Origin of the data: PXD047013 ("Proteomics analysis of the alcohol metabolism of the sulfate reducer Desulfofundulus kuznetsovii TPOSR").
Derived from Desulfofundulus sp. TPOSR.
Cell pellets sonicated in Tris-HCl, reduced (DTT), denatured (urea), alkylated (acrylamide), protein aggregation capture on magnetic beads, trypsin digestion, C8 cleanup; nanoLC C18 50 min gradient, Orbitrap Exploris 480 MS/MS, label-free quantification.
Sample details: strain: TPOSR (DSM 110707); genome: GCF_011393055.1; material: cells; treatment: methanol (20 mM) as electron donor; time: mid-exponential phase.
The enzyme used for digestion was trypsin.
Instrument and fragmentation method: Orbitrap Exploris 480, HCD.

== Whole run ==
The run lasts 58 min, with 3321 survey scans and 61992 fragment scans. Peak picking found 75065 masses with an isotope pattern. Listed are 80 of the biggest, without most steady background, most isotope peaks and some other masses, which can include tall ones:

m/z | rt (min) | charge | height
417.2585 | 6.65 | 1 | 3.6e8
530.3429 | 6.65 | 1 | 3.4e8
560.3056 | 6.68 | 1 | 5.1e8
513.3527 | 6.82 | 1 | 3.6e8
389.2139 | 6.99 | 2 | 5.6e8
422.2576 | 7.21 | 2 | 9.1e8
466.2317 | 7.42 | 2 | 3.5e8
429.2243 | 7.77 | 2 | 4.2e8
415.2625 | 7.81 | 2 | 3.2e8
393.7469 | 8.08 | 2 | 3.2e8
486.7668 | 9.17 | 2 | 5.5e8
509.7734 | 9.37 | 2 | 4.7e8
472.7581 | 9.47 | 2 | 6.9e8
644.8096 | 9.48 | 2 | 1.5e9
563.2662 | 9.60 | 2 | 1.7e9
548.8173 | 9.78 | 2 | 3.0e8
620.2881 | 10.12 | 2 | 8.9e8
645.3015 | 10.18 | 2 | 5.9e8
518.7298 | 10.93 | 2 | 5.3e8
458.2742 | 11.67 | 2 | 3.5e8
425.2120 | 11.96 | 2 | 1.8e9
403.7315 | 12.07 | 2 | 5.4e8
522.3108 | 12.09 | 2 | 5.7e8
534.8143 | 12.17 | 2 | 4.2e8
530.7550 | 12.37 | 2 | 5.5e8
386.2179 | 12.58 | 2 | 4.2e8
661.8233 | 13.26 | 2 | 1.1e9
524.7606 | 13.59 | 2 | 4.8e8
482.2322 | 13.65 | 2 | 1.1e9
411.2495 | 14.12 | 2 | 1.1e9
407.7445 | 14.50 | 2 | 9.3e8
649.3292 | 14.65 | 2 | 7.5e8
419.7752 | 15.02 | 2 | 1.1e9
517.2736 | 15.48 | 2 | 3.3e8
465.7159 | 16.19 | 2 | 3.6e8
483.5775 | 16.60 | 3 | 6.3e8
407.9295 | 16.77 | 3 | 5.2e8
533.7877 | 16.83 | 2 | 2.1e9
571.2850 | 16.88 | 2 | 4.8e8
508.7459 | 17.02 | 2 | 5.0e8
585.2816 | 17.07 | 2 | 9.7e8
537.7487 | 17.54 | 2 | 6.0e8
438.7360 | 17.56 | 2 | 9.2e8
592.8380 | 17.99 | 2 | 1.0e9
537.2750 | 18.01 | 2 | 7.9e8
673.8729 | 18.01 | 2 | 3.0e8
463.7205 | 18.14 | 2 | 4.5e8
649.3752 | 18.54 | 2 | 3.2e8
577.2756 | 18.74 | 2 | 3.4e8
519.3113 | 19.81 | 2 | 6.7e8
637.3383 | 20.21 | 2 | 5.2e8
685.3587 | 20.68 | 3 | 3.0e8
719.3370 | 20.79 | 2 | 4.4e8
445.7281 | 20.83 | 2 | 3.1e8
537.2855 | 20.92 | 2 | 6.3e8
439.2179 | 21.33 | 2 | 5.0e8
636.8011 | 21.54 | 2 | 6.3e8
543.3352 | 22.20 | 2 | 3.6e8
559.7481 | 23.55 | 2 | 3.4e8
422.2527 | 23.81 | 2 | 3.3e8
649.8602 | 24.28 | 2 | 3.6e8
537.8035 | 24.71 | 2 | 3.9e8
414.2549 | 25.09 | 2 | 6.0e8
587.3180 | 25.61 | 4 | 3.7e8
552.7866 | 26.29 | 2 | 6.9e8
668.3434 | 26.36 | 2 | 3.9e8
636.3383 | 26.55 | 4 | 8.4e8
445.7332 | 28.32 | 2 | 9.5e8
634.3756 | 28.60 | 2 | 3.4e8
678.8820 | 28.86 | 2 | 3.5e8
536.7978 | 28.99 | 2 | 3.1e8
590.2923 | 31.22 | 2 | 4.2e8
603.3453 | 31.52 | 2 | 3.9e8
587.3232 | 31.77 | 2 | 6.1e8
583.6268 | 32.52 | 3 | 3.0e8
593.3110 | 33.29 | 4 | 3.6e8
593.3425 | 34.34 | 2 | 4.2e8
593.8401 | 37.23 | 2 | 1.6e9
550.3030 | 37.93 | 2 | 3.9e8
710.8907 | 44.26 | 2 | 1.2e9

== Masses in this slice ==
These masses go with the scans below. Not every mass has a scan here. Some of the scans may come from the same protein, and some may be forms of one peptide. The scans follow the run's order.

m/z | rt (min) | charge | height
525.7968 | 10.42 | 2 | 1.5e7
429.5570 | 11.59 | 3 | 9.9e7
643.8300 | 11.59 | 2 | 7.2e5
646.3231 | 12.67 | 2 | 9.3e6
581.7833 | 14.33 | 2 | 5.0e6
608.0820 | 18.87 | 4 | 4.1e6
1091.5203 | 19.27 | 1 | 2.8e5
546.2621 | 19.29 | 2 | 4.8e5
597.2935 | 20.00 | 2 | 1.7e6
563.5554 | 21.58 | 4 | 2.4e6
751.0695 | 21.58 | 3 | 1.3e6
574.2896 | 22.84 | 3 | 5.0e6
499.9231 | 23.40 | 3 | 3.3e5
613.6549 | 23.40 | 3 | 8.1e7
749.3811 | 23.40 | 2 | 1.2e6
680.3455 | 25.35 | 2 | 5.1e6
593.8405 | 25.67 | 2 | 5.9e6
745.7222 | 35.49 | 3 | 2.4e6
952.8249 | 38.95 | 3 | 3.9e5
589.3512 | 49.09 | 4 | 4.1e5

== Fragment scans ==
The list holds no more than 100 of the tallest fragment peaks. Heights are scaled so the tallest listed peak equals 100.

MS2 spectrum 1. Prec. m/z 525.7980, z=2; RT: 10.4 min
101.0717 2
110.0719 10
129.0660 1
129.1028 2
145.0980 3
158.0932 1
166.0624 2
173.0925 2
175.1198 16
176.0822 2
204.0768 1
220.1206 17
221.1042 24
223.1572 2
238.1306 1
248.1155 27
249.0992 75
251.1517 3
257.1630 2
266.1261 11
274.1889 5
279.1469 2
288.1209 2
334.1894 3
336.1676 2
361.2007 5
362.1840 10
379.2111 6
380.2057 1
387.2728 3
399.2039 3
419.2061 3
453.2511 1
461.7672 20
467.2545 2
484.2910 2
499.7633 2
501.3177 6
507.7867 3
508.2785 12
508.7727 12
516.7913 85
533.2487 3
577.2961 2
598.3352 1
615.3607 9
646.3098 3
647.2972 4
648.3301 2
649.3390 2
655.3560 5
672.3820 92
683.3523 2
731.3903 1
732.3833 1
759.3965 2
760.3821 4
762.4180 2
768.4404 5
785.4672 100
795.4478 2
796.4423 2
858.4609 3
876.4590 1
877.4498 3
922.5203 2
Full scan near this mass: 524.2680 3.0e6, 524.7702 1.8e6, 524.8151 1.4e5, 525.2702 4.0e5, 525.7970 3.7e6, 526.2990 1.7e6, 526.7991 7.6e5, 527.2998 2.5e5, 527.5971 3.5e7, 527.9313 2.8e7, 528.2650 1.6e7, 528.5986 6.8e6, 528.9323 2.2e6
Candidates, best first:
1. QHLGNNIVR: 0.99
Peak labels: a1 (101.0717); H immonium (110.0719); y1-NH3 (158.0932); y1 (175.1198); int HL-CO (223.1572); a2 (238.1306); b2-H2O (248.1155); b2-NH3 (249.0992); int HL (251.1517); y2-NH3 (257.1630); b2 (266.1261); y2 (274.1889); b3-H2O (361.2007); b3-NH3 (362.1840); b3 (379.2111); y3 (387.2728); int LGNN (399.2039); b4-NH3 (419.2061); y8-NH3++ (453.2511); y8++ (461.7672); y4-NH3 (484.2910); y4 (501.3177); prec-H2O++ (516.7913); b5-NH3 (533.2487); y5-NH3 (598.3352); y5 (615.3607); b6-H2O (646.3098); b6-NH3 (647.2972); y6-NH3 (655.3560); y6 (672.3820); b7-H2O (759.3965); b7-NH3 (760.3821); y7-NH3 (768.4404); y7 (785.4672); b8-H2O (858.4609); y8 (922.5203)

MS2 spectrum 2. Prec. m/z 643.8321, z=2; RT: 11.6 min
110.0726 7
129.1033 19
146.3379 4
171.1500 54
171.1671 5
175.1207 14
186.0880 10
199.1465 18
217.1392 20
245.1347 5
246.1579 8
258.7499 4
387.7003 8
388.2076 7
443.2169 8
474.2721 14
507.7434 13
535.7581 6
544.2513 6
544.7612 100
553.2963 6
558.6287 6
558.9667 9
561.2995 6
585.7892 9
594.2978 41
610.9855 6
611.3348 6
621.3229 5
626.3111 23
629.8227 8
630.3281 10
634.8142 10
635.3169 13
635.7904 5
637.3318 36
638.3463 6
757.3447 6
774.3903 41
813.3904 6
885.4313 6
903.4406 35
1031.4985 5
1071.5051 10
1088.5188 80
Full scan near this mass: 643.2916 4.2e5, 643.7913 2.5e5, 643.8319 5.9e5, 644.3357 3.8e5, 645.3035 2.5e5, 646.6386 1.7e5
Candidates, best first:
1. VVGQEHYEVAR: 0.99
Peak labels: H immonium (110.0726); a2 (171.1500); y1 (175.1207); int GQ (186.0880); b2 (199.1465); y2 (246.1579); y6++ (387.7003); y7-H2O++ (443.2169); y4 (474.2721); y8-NH3++ (507.7434); y9-H2O++ (535.7581); y9++ (544.7612); y10-NH3++ (585.7892); y10++ (594.2978); prec-H2O++ (634.8142); prec-NH3++ (635.3169); y5 (637.3318); y6 (774.3903); b7 (813.3904); y7-H2O (885.4313); y7 (903.4406); y8 (1031.4985); y9-NH3 (1071.5051); y9 (1088.5188)

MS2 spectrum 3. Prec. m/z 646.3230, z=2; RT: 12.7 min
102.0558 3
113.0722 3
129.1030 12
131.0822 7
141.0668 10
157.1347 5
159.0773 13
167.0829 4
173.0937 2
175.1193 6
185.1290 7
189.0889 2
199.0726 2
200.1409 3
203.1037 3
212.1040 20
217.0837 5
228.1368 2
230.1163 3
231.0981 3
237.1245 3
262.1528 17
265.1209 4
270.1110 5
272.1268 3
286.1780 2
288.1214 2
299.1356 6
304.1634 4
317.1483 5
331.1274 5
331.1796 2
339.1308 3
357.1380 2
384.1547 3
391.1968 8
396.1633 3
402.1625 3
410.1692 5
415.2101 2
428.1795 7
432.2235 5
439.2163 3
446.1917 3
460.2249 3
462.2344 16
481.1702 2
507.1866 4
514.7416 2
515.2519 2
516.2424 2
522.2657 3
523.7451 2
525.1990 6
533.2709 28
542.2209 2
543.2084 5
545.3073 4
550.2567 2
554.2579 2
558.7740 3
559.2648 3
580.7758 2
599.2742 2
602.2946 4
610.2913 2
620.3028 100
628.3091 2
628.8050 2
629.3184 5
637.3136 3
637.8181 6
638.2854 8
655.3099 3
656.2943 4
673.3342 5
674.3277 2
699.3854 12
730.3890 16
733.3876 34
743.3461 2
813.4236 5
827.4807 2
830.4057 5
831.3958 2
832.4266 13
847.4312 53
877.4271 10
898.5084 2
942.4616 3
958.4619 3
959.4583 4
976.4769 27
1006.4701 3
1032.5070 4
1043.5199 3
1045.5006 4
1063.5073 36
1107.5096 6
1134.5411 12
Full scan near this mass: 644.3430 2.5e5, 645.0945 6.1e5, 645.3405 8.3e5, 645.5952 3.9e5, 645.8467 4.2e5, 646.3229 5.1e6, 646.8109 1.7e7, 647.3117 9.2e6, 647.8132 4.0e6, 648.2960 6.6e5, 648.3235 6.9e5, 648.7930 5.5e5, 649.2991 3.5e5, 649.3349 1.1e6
Candidates, best first:
1. LATEM(ox)GQLQER: 0.90
Peak labels: E immonium (102.0558); a2 (157.1347); y1 (175.1193); b2 (185.1290); b3 (286.1780); y2 (304.1634); y3 (432.2235); y7++ (439.2163); y9-CH4SO++ (522.2657); y4 (545.3073); y9++ (554.2579); y10-H2O++ (580.7758); prec-H2O++ (637.3136); y6 (730.3890); y7-CH4SO (813.4236); y7 (877.4271); y8 (1006.4701); y9-CH4SO (1043.5199); y9 (1107.5096)

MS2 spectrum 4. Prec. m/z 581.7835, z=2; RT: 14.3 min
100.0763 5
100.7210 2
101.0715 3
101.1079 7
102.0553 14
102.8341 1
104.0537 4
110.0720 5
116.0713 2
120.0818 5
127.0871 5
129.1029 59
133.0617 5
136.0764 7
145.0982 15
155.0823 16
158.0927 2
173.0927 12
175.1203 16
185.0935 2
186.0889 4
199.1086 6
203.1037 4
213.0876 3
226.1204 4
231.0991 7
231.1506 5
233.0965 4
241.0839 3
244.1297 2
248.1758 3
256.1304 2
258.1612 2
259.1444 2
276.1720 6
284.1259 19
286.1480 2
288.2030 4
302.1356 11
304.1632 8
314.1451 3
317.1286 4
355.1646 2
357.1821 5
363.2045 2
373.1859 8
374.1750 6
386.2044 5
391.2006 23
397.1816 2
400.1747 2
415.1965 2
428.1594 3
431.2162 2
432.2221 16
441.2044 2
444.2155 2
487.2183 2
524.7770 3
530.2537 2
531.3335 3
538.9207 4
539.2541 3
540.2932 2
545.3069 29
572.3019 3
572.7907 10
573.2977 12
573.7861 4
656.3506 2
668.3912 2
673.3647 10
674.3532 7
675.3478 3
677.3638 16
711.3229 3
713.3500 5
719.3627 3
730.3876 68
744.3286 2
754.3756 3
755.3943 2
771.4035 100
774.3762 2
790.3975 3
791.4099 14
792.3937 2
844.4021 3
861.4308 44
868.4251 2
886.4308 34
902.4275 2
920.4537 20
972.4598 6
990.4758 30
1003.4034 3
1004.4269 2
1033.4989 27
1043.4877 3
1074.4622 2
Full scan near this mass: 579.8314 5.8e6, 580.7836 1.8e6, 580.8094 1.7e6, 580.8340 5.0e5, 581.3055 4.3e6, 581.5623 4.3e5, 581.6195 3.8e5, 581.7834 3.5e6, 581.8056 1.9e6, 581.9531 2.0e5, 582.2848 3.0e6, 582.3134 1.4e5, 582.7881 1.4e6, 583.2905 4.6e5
Relative to scan 3, the neutral mass is about 129.08 Da lighter. Recurring here: that scan's y1, y2, y3, y4 and y6.
Candidates, best first:
1. ATEMGQLQER: 0.99
Peak labels: Q immonium (101.0715); E immonium (102.0553); M immonium (104.0537); a2 (145.0982); b2-H2O (155.0823); y1-NH3 (158.0927); b2 (173.0927); y1 (175.1203); b3-H2O (284.1259); b3 (302.1356); y2 (304.1632); int MGQ (317.1286); y6-NH3++ (357.1821); y3-NH3 (415.1965); y7++ (431.2162); y3 (432.2221); y4 (545.3069); y5 (673.3647); y6 (730.3876); y7-NH3 (844.4021); y7 (861.4308); y8-H2O (972.4598); y8 (990.4758)

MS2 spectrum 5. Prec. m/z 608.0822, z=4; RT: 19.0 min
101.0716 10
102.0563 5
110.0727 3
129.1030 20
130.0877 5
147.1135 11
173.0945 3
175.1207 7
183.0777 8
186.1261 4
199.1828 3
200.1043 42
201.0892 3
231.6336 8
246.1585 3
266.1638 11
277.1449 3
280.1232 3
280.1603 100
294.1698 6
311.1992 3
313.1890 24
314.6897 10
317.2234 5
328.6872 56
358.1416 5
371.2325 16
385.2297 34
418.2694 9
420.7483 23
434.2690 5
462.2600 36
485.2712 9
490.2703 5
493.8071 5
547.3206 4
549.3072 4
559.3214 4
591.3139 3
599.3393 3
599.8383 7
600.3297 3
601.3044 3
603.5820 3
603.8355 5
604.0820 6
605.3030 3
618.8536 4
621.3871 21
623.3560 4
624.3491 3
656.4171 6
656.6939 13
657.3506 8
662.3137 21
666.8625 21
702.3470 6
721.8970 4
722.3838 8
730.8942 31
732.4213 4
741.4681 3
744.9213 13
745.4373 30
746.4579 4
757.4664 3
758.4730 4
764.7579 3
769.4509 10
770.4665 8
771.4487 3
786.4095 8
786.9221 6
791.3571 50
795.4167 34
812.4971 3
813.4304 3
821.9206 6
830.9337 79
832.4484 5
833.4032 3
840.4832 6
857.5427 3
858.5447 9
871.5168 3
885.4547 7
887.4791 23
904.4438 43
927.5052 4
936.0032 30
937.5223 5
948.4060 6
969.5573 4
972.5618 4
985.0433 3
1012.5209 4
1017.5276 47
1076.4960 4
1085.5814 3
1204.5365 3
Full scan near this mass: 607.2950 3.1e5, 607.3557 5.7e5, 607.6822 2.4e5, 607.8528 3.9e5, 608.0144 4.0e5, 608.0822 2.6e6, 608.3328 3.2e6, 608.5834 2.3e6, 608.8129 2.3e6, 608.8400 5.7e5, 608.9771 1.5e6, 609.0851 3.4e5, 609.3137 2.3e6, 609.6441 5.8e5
Candidates, best first:
1. HRPAPPLAEQSTRAEQLETGLK: 0.99
Peak labels: Q immonium (101.0716); E immonium (102.0563); H immonium (110.0727); y1-H2O (129.1030); y1-NH3 (130.0877); y1 (147.1135); int AE-CO (173.0945); int AE-H2O (183.0777); int AE (201.0892); b4++ (231.6336); b2-NH3 (277.1449); b5++ (280.1603); b2 (294.1698); y3 (317.2234); b6++ (328.6872); b7++ (385.2297); y4 (418.2694); b8++ (420.7483); b4 (462.2600); b9++ (485.2712); prec-H2O++++ (603.5820); prec-H2O++++ isotope (603.8355); prec-H2O++++ 2nd isotope (604.0820); y18+++ (656.6939); y12++ (666.8625); y13-NH3++ (722.3838); y13++ (730.8942); y21+++ (764.7579); b7 (769.4509); y14-H2O++ (786.4095); y14++ (795.4167); a8 (812.4971); y15-H2O++ (821.9206); y15++ (830.9337); b8 (840.4832); b16++ (885.4547); y16++ (887.4791); y17++ (936.0032)

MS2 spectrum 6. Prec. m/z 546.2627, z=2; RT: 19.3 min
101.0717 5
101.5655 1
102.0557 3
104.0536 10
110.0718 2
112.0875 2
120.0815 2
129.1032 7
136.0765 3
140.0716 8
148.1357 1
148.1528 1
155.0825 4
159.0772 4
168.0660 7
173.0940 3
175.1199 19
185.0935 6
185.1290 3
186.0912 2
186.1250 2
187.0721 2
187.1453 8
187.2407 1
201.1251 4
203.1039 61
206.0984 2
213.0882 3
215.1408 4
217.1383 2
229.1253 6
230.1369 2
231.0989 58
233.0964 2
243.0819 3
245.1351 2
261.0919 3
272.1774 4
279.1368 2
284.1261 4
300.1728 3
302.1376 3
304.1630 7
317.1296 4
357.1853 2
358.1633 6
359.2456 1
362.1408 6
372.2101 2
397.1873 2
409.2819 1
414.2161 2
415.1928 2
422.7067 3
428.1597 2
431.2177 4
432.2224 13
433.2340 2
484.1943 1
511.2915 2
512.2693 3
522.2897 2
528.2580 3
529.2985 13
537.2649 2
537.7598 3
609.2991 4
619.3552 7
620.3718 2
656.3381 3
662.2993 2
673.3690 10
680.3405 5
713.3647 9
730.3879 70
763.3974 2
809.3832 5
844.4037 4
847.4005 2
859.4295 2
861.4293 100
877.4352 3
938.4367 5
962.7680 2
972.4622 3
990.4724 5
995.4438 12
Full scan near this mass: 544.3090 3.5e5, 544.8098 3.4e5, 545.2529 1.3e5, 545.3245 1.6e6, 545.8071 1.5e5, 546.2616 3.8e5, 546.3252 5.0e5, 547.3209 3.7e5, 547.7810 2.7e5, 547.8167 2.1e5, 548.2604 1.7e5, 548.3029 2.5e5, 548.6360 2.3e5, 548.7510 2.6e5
Relative to scan 4, the neutral mass is about 71.04 Da lighter. Recurring here: scan 4's y1, y2, y3, y5, y6, y7, y7++ and y8. Shifted by that mass: that scan's b3 to 231.0989 (b2 here).
Candidates, best first:
1. TEMGQLQER: 0.99
Peak labels: Q immonium (101.0717); E immonium (102.0557); M immonium (104.0536); R-NH3 immonium (112.0875); y1 (175.1199); a2 (203.1039); b2-H2O (213.0882); b2 (231.0989); int EM-CO (233.0964); int EM-H2O (243.0819); int EM (261.0919); y2 (304.1630); int MGQ (317.1296); y6-NH3++ (357.1853); b3 (362.1408); y3-H2O (414.2161); y3-NH3 (415.1928); y7-NH3++ (422.7067); y7++ (431.2177); y3 (432.2224); y5-NH3 (656.3381); y5 (673.3690); y6-NH3 (713.3647); y6 (730.3879); y7-NH3 (844.4037); y7 (861.4293); y8-H2O (972.4622); y8 (990.4724)

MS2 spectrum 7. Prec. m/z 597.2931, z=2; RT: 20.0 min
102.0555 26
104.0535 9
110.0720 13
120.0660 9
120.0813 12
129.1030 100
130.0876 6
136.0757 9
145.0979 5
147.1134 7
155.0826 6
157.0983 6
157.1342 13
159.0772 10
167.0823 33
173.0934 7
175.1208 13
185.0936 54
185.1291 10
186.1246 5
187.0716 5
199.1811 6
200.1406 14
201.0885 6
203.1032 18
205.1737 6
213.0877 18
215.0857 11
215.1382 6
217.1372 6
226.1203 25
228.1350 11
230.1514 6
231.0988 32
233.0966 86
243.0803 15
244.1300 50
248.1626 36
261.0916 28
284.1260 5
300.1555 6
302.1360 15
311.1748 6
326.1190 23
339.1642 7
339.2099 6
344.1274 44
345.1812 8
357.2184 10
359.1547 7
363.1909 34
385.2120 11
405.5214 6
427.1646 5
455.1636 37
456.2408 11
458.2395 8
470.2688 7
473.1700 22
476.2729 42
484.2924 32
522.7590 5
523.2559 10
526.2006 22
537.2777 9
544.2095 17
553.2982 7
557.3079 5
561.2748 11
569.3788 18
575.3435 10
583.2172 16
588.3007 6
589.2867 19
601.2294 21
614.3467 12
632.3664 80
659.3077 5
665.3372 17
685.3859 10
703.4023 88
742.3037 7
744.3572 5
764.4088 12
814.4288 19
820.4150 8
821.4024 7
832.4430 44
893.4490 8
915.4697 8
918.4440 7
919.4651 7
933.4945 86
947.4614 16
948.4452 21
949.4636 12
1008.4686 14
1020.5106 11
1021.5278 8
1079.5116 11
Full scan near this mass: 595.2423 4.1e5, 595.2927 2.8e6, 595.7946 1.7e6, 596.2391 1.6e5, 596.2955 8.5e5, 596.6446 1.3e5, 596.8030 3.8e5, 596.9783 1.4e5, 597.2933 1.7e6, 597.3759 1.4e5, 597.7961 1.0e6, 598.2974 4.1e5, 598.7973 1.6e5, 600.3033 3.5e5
Candidates, best first:
1. EMTEAGVLDKT: 0.99
Peak labels: a1 (102.0555); M immonium (104.0535); y1 (120.0660); int GV-CO (129.1030); int GV (157.0983); int EA-CO (173.0934); int EA (201.0885); int TE-CO (203.1032); int TE-H2O (213.0877); int AGV (228.1350); y2-H2O (230.1514); int TE (231.0988); a2 (233.0966); b2-H2O (243.0803); int DK (244.1300); y2 (248.1626); b2 (261.0916); int TEA-H2O (284.1260); int TEA (302.1360); b3-H2O (344.1274); y3-H2O (345.1812); int LDK (357.2184); y3 (363.1909); int GVLD (385.2120); y9-H2O++ (458.2395); b4-H2O (473.1700); y4 (476.2729); b5-H2O (544.2095); y5 (575.3435); b6-H2O (601.2294); y6-H2O (614.3467); y6 (632.3664); y7-H2O (685.3859); y7 (703.4023); y8-H2O (814.4288); y8 (832.4430); y9 (933.4945)

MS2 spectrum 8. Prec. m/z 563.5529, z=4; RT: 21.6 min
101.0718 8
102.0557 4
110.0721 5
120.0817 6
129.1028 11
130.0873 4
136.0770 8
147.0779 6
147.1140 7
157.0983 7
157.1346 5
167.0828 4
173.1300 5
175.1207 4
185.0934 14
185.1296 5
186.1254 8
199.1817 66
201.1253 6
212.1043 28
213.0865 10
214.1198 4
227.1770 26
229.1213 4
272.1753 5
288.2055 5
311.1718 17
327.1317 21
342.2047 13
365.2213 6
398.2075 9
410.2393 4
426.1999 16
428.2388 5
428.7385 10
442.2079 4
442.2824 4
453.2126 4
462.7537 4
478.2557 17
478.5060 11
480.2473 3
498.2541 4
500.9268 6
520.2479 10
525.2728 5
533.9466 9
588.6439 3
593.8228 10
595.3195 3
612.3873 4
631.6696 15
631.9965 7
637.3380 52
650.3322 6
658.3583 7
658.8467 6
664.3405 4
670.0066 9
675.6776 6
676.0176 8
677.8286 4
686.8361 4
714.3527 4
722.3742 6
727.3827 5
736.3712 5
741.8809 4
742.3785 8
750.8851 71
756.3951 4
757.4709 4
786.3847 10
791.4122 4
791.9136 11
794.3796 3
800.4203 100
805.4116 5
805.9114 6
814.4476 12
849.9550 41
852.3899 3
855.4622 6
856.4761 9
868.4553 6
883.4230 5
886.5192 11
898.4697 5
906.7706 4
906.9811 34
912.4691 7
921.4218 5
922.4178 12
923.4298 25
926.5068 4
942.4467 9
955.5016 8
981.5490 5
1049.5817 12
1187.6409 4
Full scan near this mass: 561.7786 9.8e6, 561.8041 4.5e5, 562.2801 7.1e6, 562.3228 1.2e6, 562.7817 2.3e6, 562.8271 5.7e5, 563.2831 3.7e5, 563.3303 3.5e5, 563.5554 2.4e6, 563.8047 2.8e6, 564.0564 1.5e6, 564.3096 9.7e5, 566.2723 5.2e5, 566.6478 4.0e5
Candidates, best first:
1. ILDPNVVGQEHYEVARGVQK: 0.99
Peak labels: Q immonium (101.0718); E immonium (102.0557); H immonium (110.0721); y1-H2O (129.1028); y1-NH3 (130.0873); Y immonium (136.0770); y1 (147.1140); int VG (157.0983); int DP-CO (185.0934); int NV-CO (186.1254); a2 (199.1817); int LD-CO (201.1253); int PN (212.1043); int DP (213.0865); int NV (214.1198); b2 (227.1770); int LD (229.1213); int PNV (311.1718); int DPN (327.1317); b3 (342.2047); int PNVV (410.2393); int DPNV (426.1999); y17++++ (478.2557); y17++++ isotope (478.5060); y13+++ (500.9268); y14+++ (533.9466); y10++ (593.8228); int PNVVGQ (595.3195); y17+++ (637.3380); y18+++ (675.6776); y18+++ isotope (676.0176); y12++ (722.3742); y13-H2O++ (741.8809); y13-NH3++ (742.3785); y13++ (750.8851); y7 (757.4709); y14-H2O++ (791.4122); y14-NH3++ (791.9136); y14++ (800.4203); y15++ (849.9550); y8 (886.5192); y16-NH3++ (898.4697); y16++ (906.9811); y17++ (955.5016); y9 (1049.5817)

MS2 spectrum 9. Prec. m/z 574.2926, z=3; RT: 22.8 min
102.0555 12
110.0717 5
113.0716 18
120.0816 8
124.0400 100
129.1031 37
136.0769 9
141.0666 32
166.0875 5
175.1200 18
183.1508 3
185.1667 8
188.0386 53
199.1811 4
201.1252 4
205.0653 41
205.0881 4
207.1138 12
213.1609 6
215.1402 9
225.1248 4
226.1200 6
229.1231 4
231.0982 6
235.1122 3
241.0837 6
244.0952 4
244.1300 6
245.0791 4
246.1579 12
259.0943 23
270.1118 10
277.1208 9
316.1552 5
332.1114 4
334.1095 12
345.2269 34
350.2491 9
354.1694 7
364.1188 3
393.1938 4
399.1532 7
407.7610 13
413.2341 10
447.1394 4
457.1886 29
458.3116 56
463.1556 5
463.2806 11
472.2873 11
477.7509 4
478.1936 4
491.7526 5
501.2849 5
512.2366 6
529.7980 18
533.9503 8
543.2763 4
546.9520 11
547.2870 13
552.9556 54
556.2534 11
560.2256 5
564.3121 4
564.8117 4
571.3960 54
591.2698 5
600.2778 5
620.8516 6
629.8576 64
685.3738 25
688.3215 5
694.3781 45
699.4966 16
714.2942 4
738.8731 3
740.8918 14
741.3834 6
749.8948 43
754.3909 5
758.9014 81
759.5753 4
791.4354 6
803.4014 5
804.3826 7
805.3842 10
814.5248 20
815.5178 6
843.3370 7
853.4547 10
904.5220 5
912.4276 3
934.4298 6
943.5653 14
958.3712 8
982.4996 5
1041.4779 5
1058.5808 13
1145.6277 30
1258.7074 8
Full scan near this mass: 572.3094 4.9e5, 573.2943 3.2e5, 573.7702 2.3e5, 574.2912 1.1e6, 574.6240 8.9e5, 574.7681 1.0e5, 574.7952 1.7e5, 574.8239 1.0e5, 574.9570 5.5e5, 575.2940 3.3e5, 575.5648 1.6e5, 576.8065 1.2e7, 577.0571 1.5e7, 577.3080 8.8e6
Candidates, best first:
1. GM(ox)EELSDEDKLIVAR: 0.90
Peak labels: E immonium (102.0555); b2-CH4SO (141.0666); y1 (175.1200); int IV-CO (185.1667); int LS (201.1252); b2 (205.0653); int IV (213.1609); int EE-CO (231.0982); int EE-H2O (241.0837); int DK (244.1300); int DE (245.0791); y2 (246.1579); int EE (259.0943); b3-CH4SO (270.1118); int LSD (316.1552); int SDE (332.1114); b3 (334.1095); y3 (345.2269); y6++ (350.2491); b4-CH4SO (399.1532); y7++ (407.7610); int SDED (447.1394); y4 (458.3116); b4 (463.1556); y8-H2O++ (463.2806); y8++ (472.2873); b5-CH4SO (512.2366); y9++ (529.7980); prec-CH4SO+++ (552.9556); y10-H2O++ (564.3121); y10-H2O++ isotope (564.8117); y5 (571.3960); y11-H2O++ (620.8516); y11++ (629.8576); y12-H2O++ (685.3738); y12++ (694.3781); y6 (699.4966); b7-CH4SO (714.2942); y13-H2O++ (749.8948); y13++ (758.9014); y7 (814.5248); b8-CH4SO (843.3370); y8 (943.5653); b9-CH4SO (958.3712); y9 (1058.5808); y10 (1145.6277); y11 (1258.7074)

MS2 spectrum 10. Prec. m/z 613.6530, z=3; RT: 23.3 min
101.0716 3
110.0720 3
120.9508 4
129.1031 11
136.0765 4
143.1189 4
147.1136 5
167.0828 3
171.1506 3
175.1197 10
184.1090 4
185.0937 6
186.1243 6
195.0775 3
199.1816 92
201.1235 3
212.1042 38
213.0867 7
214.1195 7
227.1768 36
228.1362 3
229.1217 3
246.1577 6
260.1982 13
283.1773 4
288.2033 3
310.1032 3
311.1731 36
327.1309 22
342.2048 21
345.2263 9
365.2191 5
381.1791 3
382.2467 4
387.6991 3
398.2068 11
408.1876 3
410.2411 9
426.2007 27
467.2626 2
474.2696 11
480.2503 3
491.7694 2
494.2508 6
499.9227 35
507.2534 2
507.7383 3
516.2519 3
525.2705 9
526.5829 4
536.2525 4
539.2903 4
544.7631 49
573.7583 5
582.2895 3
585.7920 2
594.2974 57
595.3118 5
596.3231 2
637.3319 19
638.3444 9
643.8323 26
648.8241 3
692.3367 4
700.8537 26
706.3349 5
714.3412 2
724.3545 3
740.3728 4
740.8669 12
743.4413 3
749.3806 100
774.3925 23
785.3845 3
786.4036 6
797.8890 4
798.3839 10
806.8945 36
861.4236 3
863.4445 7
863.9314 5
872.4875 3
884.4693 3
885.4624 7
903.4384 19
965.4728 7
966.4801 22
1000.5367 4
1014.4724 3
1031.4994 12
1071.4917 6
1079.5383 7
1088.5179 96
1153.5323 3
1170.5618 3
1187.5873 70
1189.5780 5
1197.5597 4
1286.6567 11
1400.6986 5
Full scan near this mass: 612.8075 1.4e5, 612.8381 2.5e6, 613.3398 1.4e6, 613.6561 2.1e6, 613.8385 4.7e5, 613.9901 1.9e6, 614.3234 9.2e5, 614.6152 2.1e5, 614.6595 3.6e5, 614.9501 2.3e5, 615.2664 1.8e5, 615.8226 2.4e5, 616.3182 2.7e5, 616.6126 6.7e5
Compared with scan 8, this peptide measures about 412.25 Da lighter. Recurring here: that scan's b2 and b3. Moved by the same mass, divided by the ion's charge: that scan's y7 to 345.2263 (y3 here), y8 to 474.2696 (y4 here), y9 to 637.3319 (y5 here), y10++ to 387.6991 (y6++ here), y12++ to 516.2519 (y8++ here).
Candidates, best first:
1. ILDPNVVGQEHYEVAR: 0.99
Peak labels: Q immonium (101.0716); H immonium (110.0720); Y immonium (136.0765); y1 (175.1197); int PN-CO (184.1090); int DP-CO (185.0937); int NV-CO (186.1243); a2 (199.1816); int LD-CO (201.1235); int PN (212.1042); int DP (213.0867); int NV (214.1195); b2 (227.1768); int LD (229.1217); y2 (246.1577); int PNV (311.1731); int DPN (327.1309); b3 (342.2048); y3 (345.2263); y6++ (387.6991); int PNVV (410.2411); int DPNV (426.2007); int PNVVG (467.2626); y4 (474.2696); y13+++ (499.9227); y8-NH3++ (507.7383); y8++ (516.2519); y9-NH3++ (536.2525); y9++ (544.7631); y10++ (594.2974); y5 (637.3319); y11++ (643.8323); y12-NH3++ (692.3367); y12++ (700.8537); y13-H2O++ (740.3728); y13-NH3++ (740.8669); y13++ (749.3806); y6 (774.3925); y14-H2O++ (797.8890); y14-NH3++ (798.3839); y14++ (806.8945); y15++ (863.4445); y7 (903.4384); y8-NH3 (1014.4724); y8 (1031.4994); y9-NH3 (1071.4917); y9 (1088.5179); y10-NH3 (1170.5618); y10 (1187.5873); y11 (1286.6567); y12 (1400.6986)

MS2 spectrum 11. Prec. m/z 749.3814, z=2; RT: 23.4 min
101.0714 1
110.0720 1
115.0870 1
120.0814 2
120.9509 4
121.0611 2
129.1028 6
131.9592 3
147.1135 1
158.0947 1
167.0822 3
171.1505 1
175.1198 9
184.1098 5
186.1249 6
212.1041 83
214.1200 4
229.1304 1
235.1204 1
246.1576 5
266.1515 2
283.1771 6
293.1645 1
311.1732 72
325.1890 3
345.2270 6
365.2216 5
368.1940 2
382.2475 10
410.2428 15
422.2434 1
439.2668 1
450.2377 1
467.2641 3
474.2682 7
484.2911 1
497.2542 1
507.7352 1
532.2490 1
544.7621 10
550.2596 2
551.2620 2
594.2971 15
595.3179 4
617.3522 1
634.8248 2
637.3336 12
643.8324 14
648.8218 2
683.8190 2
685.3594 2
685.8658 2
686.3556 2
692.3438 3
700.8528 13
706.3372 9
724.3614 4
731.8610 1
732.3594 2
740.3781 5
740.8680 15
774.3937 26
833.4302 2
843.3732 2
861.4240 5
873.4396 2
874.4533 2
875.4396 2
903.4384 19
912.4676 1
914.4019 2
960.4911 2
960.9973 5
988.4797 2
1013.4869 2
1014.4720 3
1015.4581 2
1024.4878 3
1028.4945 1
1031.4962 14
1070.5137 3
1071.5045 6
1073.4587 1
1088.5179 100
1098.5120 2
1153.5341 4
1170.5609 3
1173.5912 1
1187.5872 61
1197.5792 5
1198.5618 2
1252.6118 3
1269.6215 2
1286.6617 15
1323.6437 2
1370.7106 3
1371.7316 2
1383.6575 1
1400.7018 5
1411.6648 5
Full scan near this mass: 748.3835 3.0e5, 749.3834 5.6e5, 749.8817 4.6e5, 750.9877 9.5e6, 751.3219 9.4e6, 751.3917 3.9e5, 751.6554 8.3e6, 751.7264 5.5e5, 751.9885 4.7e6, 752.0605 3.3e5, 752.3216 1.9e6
Compared with scan 2, this peptide measures about 211.10 Da heavier. Shared peaks include scan 2's y4, y5, y6, y7, y8, y9, y9++ and y10++. Shifted by that mass: scan 2's b2 to 410.2428 (b4 here), b7 to 1024.4878 (b9 here).
Candidates, best first:
1. PNVVGQEHYEVAR: 0.99
Peak labels: Q immonium (101.0714); H immonium (110.0720); y1-NH3 (158.0947); y1 (175.1198); a2 (184.1098); int NV-CO (186.1249); b2 (212.1041); int NV (214.1200); y2-NH3 (229.1304); y2 (246.1576); a3 (283.1771); b3-H2O (293.1645); b3 (311.1732); y3 (345.2270); a4 (382.2475); b4 (410.2428); a5 (439.2668); b5-NH3 (450.2377); b5 (467.2641); y4 (474.2682); y8-NH3++ (507.7352); y9++ (544.7621); y10++ (594.2971); b6 (595.3179); y11-H2O++ (634.8248); y5 (637.3336); y11++ (643.8324); y12-NH3++ (692.3438); y12++ (700.8528); b7 (724.3614); prec-H2O++ (740.3781); prec-NH3++ (740.8680); y6 (774.3937); a8 (833.4302); b8 (861.4240); y7 (903.4384); y8-H2O (1013.4869); y8-NH3 (1014.4720); b9 (1024.4878); y8 (1031.4962); y9-H2O (1070.5137); y9 (1088.5179); b10 (1153.5341); y10-NH3 (1170.5609); y10 (1187.5872); b11 (1252.6118); y11-NH3 (1269.6215); y11 (1286.6617); b12 (1323.6437); y12 (1400.7018)

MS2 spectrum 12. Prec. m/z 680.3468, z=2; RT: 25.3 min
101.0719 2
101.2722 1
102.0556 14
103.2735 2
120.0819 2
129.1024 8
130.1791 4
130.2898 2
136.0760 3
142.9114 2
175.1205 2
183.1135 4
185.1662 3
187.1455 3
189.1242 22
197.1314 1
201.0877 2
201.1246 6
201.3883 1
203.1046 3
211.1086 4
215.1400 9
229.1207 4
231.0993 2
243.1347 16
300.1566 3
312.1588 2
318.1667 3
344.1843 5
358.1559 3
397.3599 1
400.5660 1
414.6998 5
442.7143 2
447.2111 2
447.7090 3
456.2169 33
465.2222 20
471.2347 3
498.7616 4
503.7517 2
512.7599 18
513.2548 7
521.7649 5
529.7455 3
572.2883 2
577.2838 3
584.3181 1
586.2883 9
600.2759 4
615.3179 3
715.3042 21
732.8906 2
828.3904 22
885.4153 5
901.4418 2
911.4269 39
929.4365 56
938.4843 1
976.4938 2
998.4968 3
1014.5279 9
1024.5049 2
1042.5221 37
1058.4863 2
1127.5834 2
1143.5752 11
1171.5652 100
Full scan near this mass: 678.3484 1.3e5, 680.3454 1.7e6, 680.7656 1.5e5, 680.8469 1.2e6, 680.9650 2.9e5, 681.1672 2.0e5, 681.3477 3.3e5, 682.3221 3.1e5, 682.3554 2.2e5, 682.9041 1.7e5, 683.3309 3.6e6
Candidates, best first:
1. REGQEDLTLEVA: 0.99
Peak labels: Q immonium (101.0719); E immonium (102.0556); int LT-CO (187.1455); y2 (189.1242); int LT-H2O (197.1314); int DL-CO (201.1246); int LT (215.1400); int DL (229.1207); int LE (243.1347); y3-H2O (300.1566); y3 (318.1667); int TLE (344.1843); b6++ (358.1559); b7++ (414.6998); b8-H2O++ (456.2169); b8++ (465.2222); b4 (471.2347); b9-H2O++ (512.7599); b9-NH3++ (513.2548); b9++ (521.7649); b10-H2O++ (577.2838); b10++ (586.2883); b5 (600.2759); b6 (715.3042); b7 (828.3904); a8 (901.4418); b8-H2O (911.4269); b8 (929.4365); a9 (1014.5279); b9-H2O (1024.5049); b9 (1042.5221); a10 (1143.5752); b10 (1171.5652)

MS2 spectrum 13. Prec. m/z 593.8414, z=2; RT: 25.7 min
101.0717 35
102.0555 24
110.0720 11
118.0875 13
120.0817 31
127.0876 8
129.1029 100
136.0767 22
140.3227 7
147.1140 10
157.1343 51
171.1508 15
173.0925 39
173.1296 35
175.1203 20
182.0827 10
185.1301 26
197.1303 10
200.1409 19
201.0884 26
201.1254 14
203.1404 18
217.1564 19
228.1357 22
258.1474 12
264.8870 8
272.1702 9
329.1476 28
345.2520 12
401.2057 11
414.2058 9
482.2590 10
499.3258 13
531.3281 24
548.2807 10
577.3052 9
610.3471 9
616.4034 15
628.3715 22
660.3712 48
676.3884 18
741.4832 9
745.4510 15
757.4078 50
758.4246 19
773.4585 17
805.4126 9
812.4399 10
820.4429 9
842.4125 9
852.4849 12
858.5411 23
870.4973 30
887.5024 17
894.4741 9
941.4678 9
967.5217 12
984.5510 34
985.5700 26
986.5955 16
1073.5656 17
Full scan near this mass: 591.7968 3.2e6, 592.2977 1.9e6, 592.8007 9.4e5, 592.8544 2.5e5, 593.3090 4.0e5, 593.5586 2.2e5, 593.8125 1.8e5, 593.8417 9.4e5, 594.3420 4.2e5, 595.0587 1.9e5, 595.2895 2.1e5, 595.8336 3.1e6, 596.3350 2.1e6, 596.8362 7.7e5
Candidates, best first:
1. AEQLETGLKVV: 0.99
Peak labels: Q immonium (101.0717); E immonium (102.0555); y1 (118.0875); a2 (173.0925); b2 (201.0884); y2 (217.1564); b3 (329.1476); y3 (345.2520); y6 (616.4034); y7 (745.4510); y8 (858.5411); y9 (986.5955)

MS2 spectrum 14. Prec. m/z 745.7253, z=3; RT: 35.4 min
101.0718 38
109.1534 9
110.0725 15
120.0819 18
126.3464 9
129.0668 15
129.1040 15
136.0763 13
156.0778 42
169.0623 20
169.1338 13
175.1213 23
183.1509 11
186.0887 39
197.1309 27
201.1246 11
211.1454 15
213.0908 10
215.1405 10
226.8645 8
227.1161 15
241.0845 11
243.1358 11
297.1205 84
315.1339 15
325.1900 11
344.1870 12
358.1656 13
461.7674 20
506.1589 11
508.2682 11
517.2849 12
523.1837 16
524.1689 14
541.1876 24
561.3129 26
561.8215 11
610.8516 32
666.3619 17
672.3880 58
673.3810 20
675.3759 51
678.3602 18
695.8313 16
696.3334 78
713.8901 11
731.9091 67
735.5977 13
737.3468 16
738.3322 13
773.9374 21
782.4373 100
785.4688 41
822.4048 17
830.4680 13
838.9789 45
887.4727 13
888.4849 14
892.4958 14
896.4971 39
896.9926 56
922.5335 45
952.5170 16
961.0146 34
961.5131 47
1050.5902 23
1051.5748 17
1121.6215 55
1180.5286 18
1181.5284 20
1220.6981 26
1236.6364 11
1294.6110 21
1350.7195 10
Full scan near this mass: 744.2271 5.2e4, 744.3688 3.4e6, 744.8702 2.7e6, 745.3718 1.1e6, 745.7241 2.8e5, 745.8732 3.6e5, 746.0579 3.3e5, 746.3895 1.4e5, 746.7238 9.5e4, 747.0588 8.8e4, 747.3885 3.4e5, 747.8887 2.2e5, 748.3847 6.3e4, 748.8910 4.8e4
Relative to scan 1, this peptide measures about 1184.57 Da heavier. Shared peaks include that scan's y1, y6, y7, y8 and y8++.
Candidates, best first:
1. EGQEDLTLEVAQHLGNNIVR: 0.99
Peak labels: Q immonium (101.0718); H immonium (110.0725); b2-H2O (169.0623); y1 (175.1213); int GQ (186.0887); int LT-H2O (197.1309); int LT (215.1405); int LE (243.1358); b3-H2O (297.1205); b3 (315.1339); int TLE (344.1870); int EDL (358.1656); y8++ (461.7674); y9-NH3++ (517.2849); b5-H2O (541.1876); y10++ (561.3129); y11++ (610.8516); y12-H2O++ (666.3619); y6 (672.3880); y12++ (675.3759); y13++ (731.9091); y14-NH3++ (773.9374); y14++ (782.4373); y7 (785.4688); y15-NH3++ (830.4680); y15++ (838.9789); y16-H2O++ (887.4727); y16++ (896.4971); y16++ isotope (896.9926); y8 (922.5335); y17-NH3++ (952.5170); y17++ (961.0146); y17++ isotope (961.5131); y9 (1050.5902); y10 (1121.6215); y11 (1220.6981)

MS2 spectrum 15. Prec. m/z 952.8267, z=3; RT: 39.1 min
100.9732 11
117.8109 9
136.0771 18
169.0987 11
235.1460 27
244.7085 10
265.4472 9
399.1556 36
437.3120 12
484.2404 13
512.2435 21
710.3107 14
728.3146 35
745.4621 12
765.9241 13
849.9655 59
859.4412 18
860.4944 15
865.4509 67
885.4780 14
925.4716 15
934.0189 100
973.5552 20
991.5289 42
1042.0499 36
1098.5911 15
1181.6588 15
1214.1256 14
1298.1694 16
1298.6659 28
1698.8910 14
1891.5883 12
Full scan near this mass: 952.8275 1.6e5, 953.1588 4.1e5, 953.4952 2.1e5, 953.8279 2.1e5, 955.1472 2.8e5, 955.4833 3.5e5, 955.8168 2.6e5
Candidates, best first:
1. YVPADDLTDPAPATTFAHLDATVVLSR: 0.90
Peak labels: Y immonium (136.0771); int PA (169.0987); a2 (235.1460); int PADD (399.1556); y7 (745.4621); y14++ (765.9241); y16++ (849.9655); y8 (860.4944); y25+++ (865.4509); y17++ (885.4780); y18++ (934.0189); y9 (973.5552); y19++ (991.5289); y20++ (1042.0499); y21++ (1098.5911); y11 (1181.6588); b25++ (1298.1694); b25++ isotope (1298.6659); y16 (1698.8910)

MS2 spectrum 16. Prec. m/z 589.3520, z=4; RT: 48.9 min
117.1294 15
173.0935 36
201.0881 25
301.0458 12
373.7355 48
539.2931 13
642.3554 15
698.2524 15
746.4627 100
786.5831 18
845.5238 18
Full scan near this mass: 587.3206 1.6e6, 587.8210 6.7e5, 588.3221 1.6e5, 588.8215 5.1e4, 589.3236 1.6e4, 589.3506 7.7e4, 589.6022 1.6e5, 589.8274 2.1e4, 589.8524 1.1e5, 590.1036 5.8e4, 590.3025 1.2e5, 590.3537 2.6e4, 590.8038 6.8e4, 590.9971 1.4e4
Candidates, best first:
1. AEQLETGLKVVDLLVPFLKGGK: 0.60
2. another sequence or form: 0.40
Peak labels: a2 (173.0935); b2 (201.0881); y7++ (373.7355); b12++ (642.3554); y7 (746.4627); y8 (845.5238)

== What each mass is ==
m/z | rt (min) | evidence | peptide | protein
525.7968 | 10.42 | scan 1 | QHLGNNIVR | atpD
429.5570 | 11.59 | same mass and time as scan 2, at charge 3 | VVGQEHYEVAR | atpD
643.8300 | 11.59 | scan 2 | VVGQEHYEVAR | atpD
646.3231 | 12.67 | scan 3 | LATEM(ox)GQLQER | atpD
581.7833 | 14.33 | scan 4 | ATEMGQLQER | atpD
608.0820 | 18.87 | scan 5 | HRPAPPLAEQSTRAEQLETGLK | atpD
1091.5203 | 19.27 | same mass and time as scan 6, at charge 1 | TEMGQLQER | atpD
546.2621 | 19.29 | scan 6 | TEMGQLQER | atpD
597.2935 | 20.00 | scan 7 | EMTEAGVLDKT | atpD
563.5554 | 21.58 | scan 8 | ILDPNVVGQEHYEVARGVQK | atpD
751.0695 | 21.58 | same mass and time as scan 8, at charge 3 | ILDPNVVGQEHYEVARGVQK | atpD
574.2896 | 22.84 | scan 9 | GM(ox)EELSDEDKLIVAR | atpD
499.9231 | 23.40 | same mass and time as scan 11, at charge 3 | PNVVGQEHYEVAR | atpD
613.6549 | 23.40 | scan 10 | ILDPNVVGQEHYEVAR | atpD
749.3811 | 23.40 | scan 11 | PNVVGQEHYEVAR | atpD
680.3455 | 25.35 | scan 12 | REGQEDLTLEVA | atpD
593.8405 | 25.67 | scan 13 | AEQLETGLKVV | atpD
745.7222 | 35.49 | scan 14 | EGQEDLTLEVAQHLGNNIVR | atpD
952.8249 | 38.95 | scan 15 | YVPADDLTDPAPATTFAHLDATVVLSR | atpD
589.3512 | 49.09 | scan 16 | AEQLETGLKVVDLLVPFLKGGK (uncertain) | atpD, if the peptide is right

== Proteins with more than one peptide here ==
- Scans 1, 2, 3, 4, 5, 6, 7, 8, 9, 10, 11, 12, 13, 14 and 15: 15 peptides of ATP synthase subunit beta (atpD, A0A1M6HP77, Desulfofundulus thermosubterraneus). These scans cover residues 34-54, 112-135, 194-204, 274-284, 300-326, 346-365 and 381-395 of its 467 residues. Scan 16 may belong here too.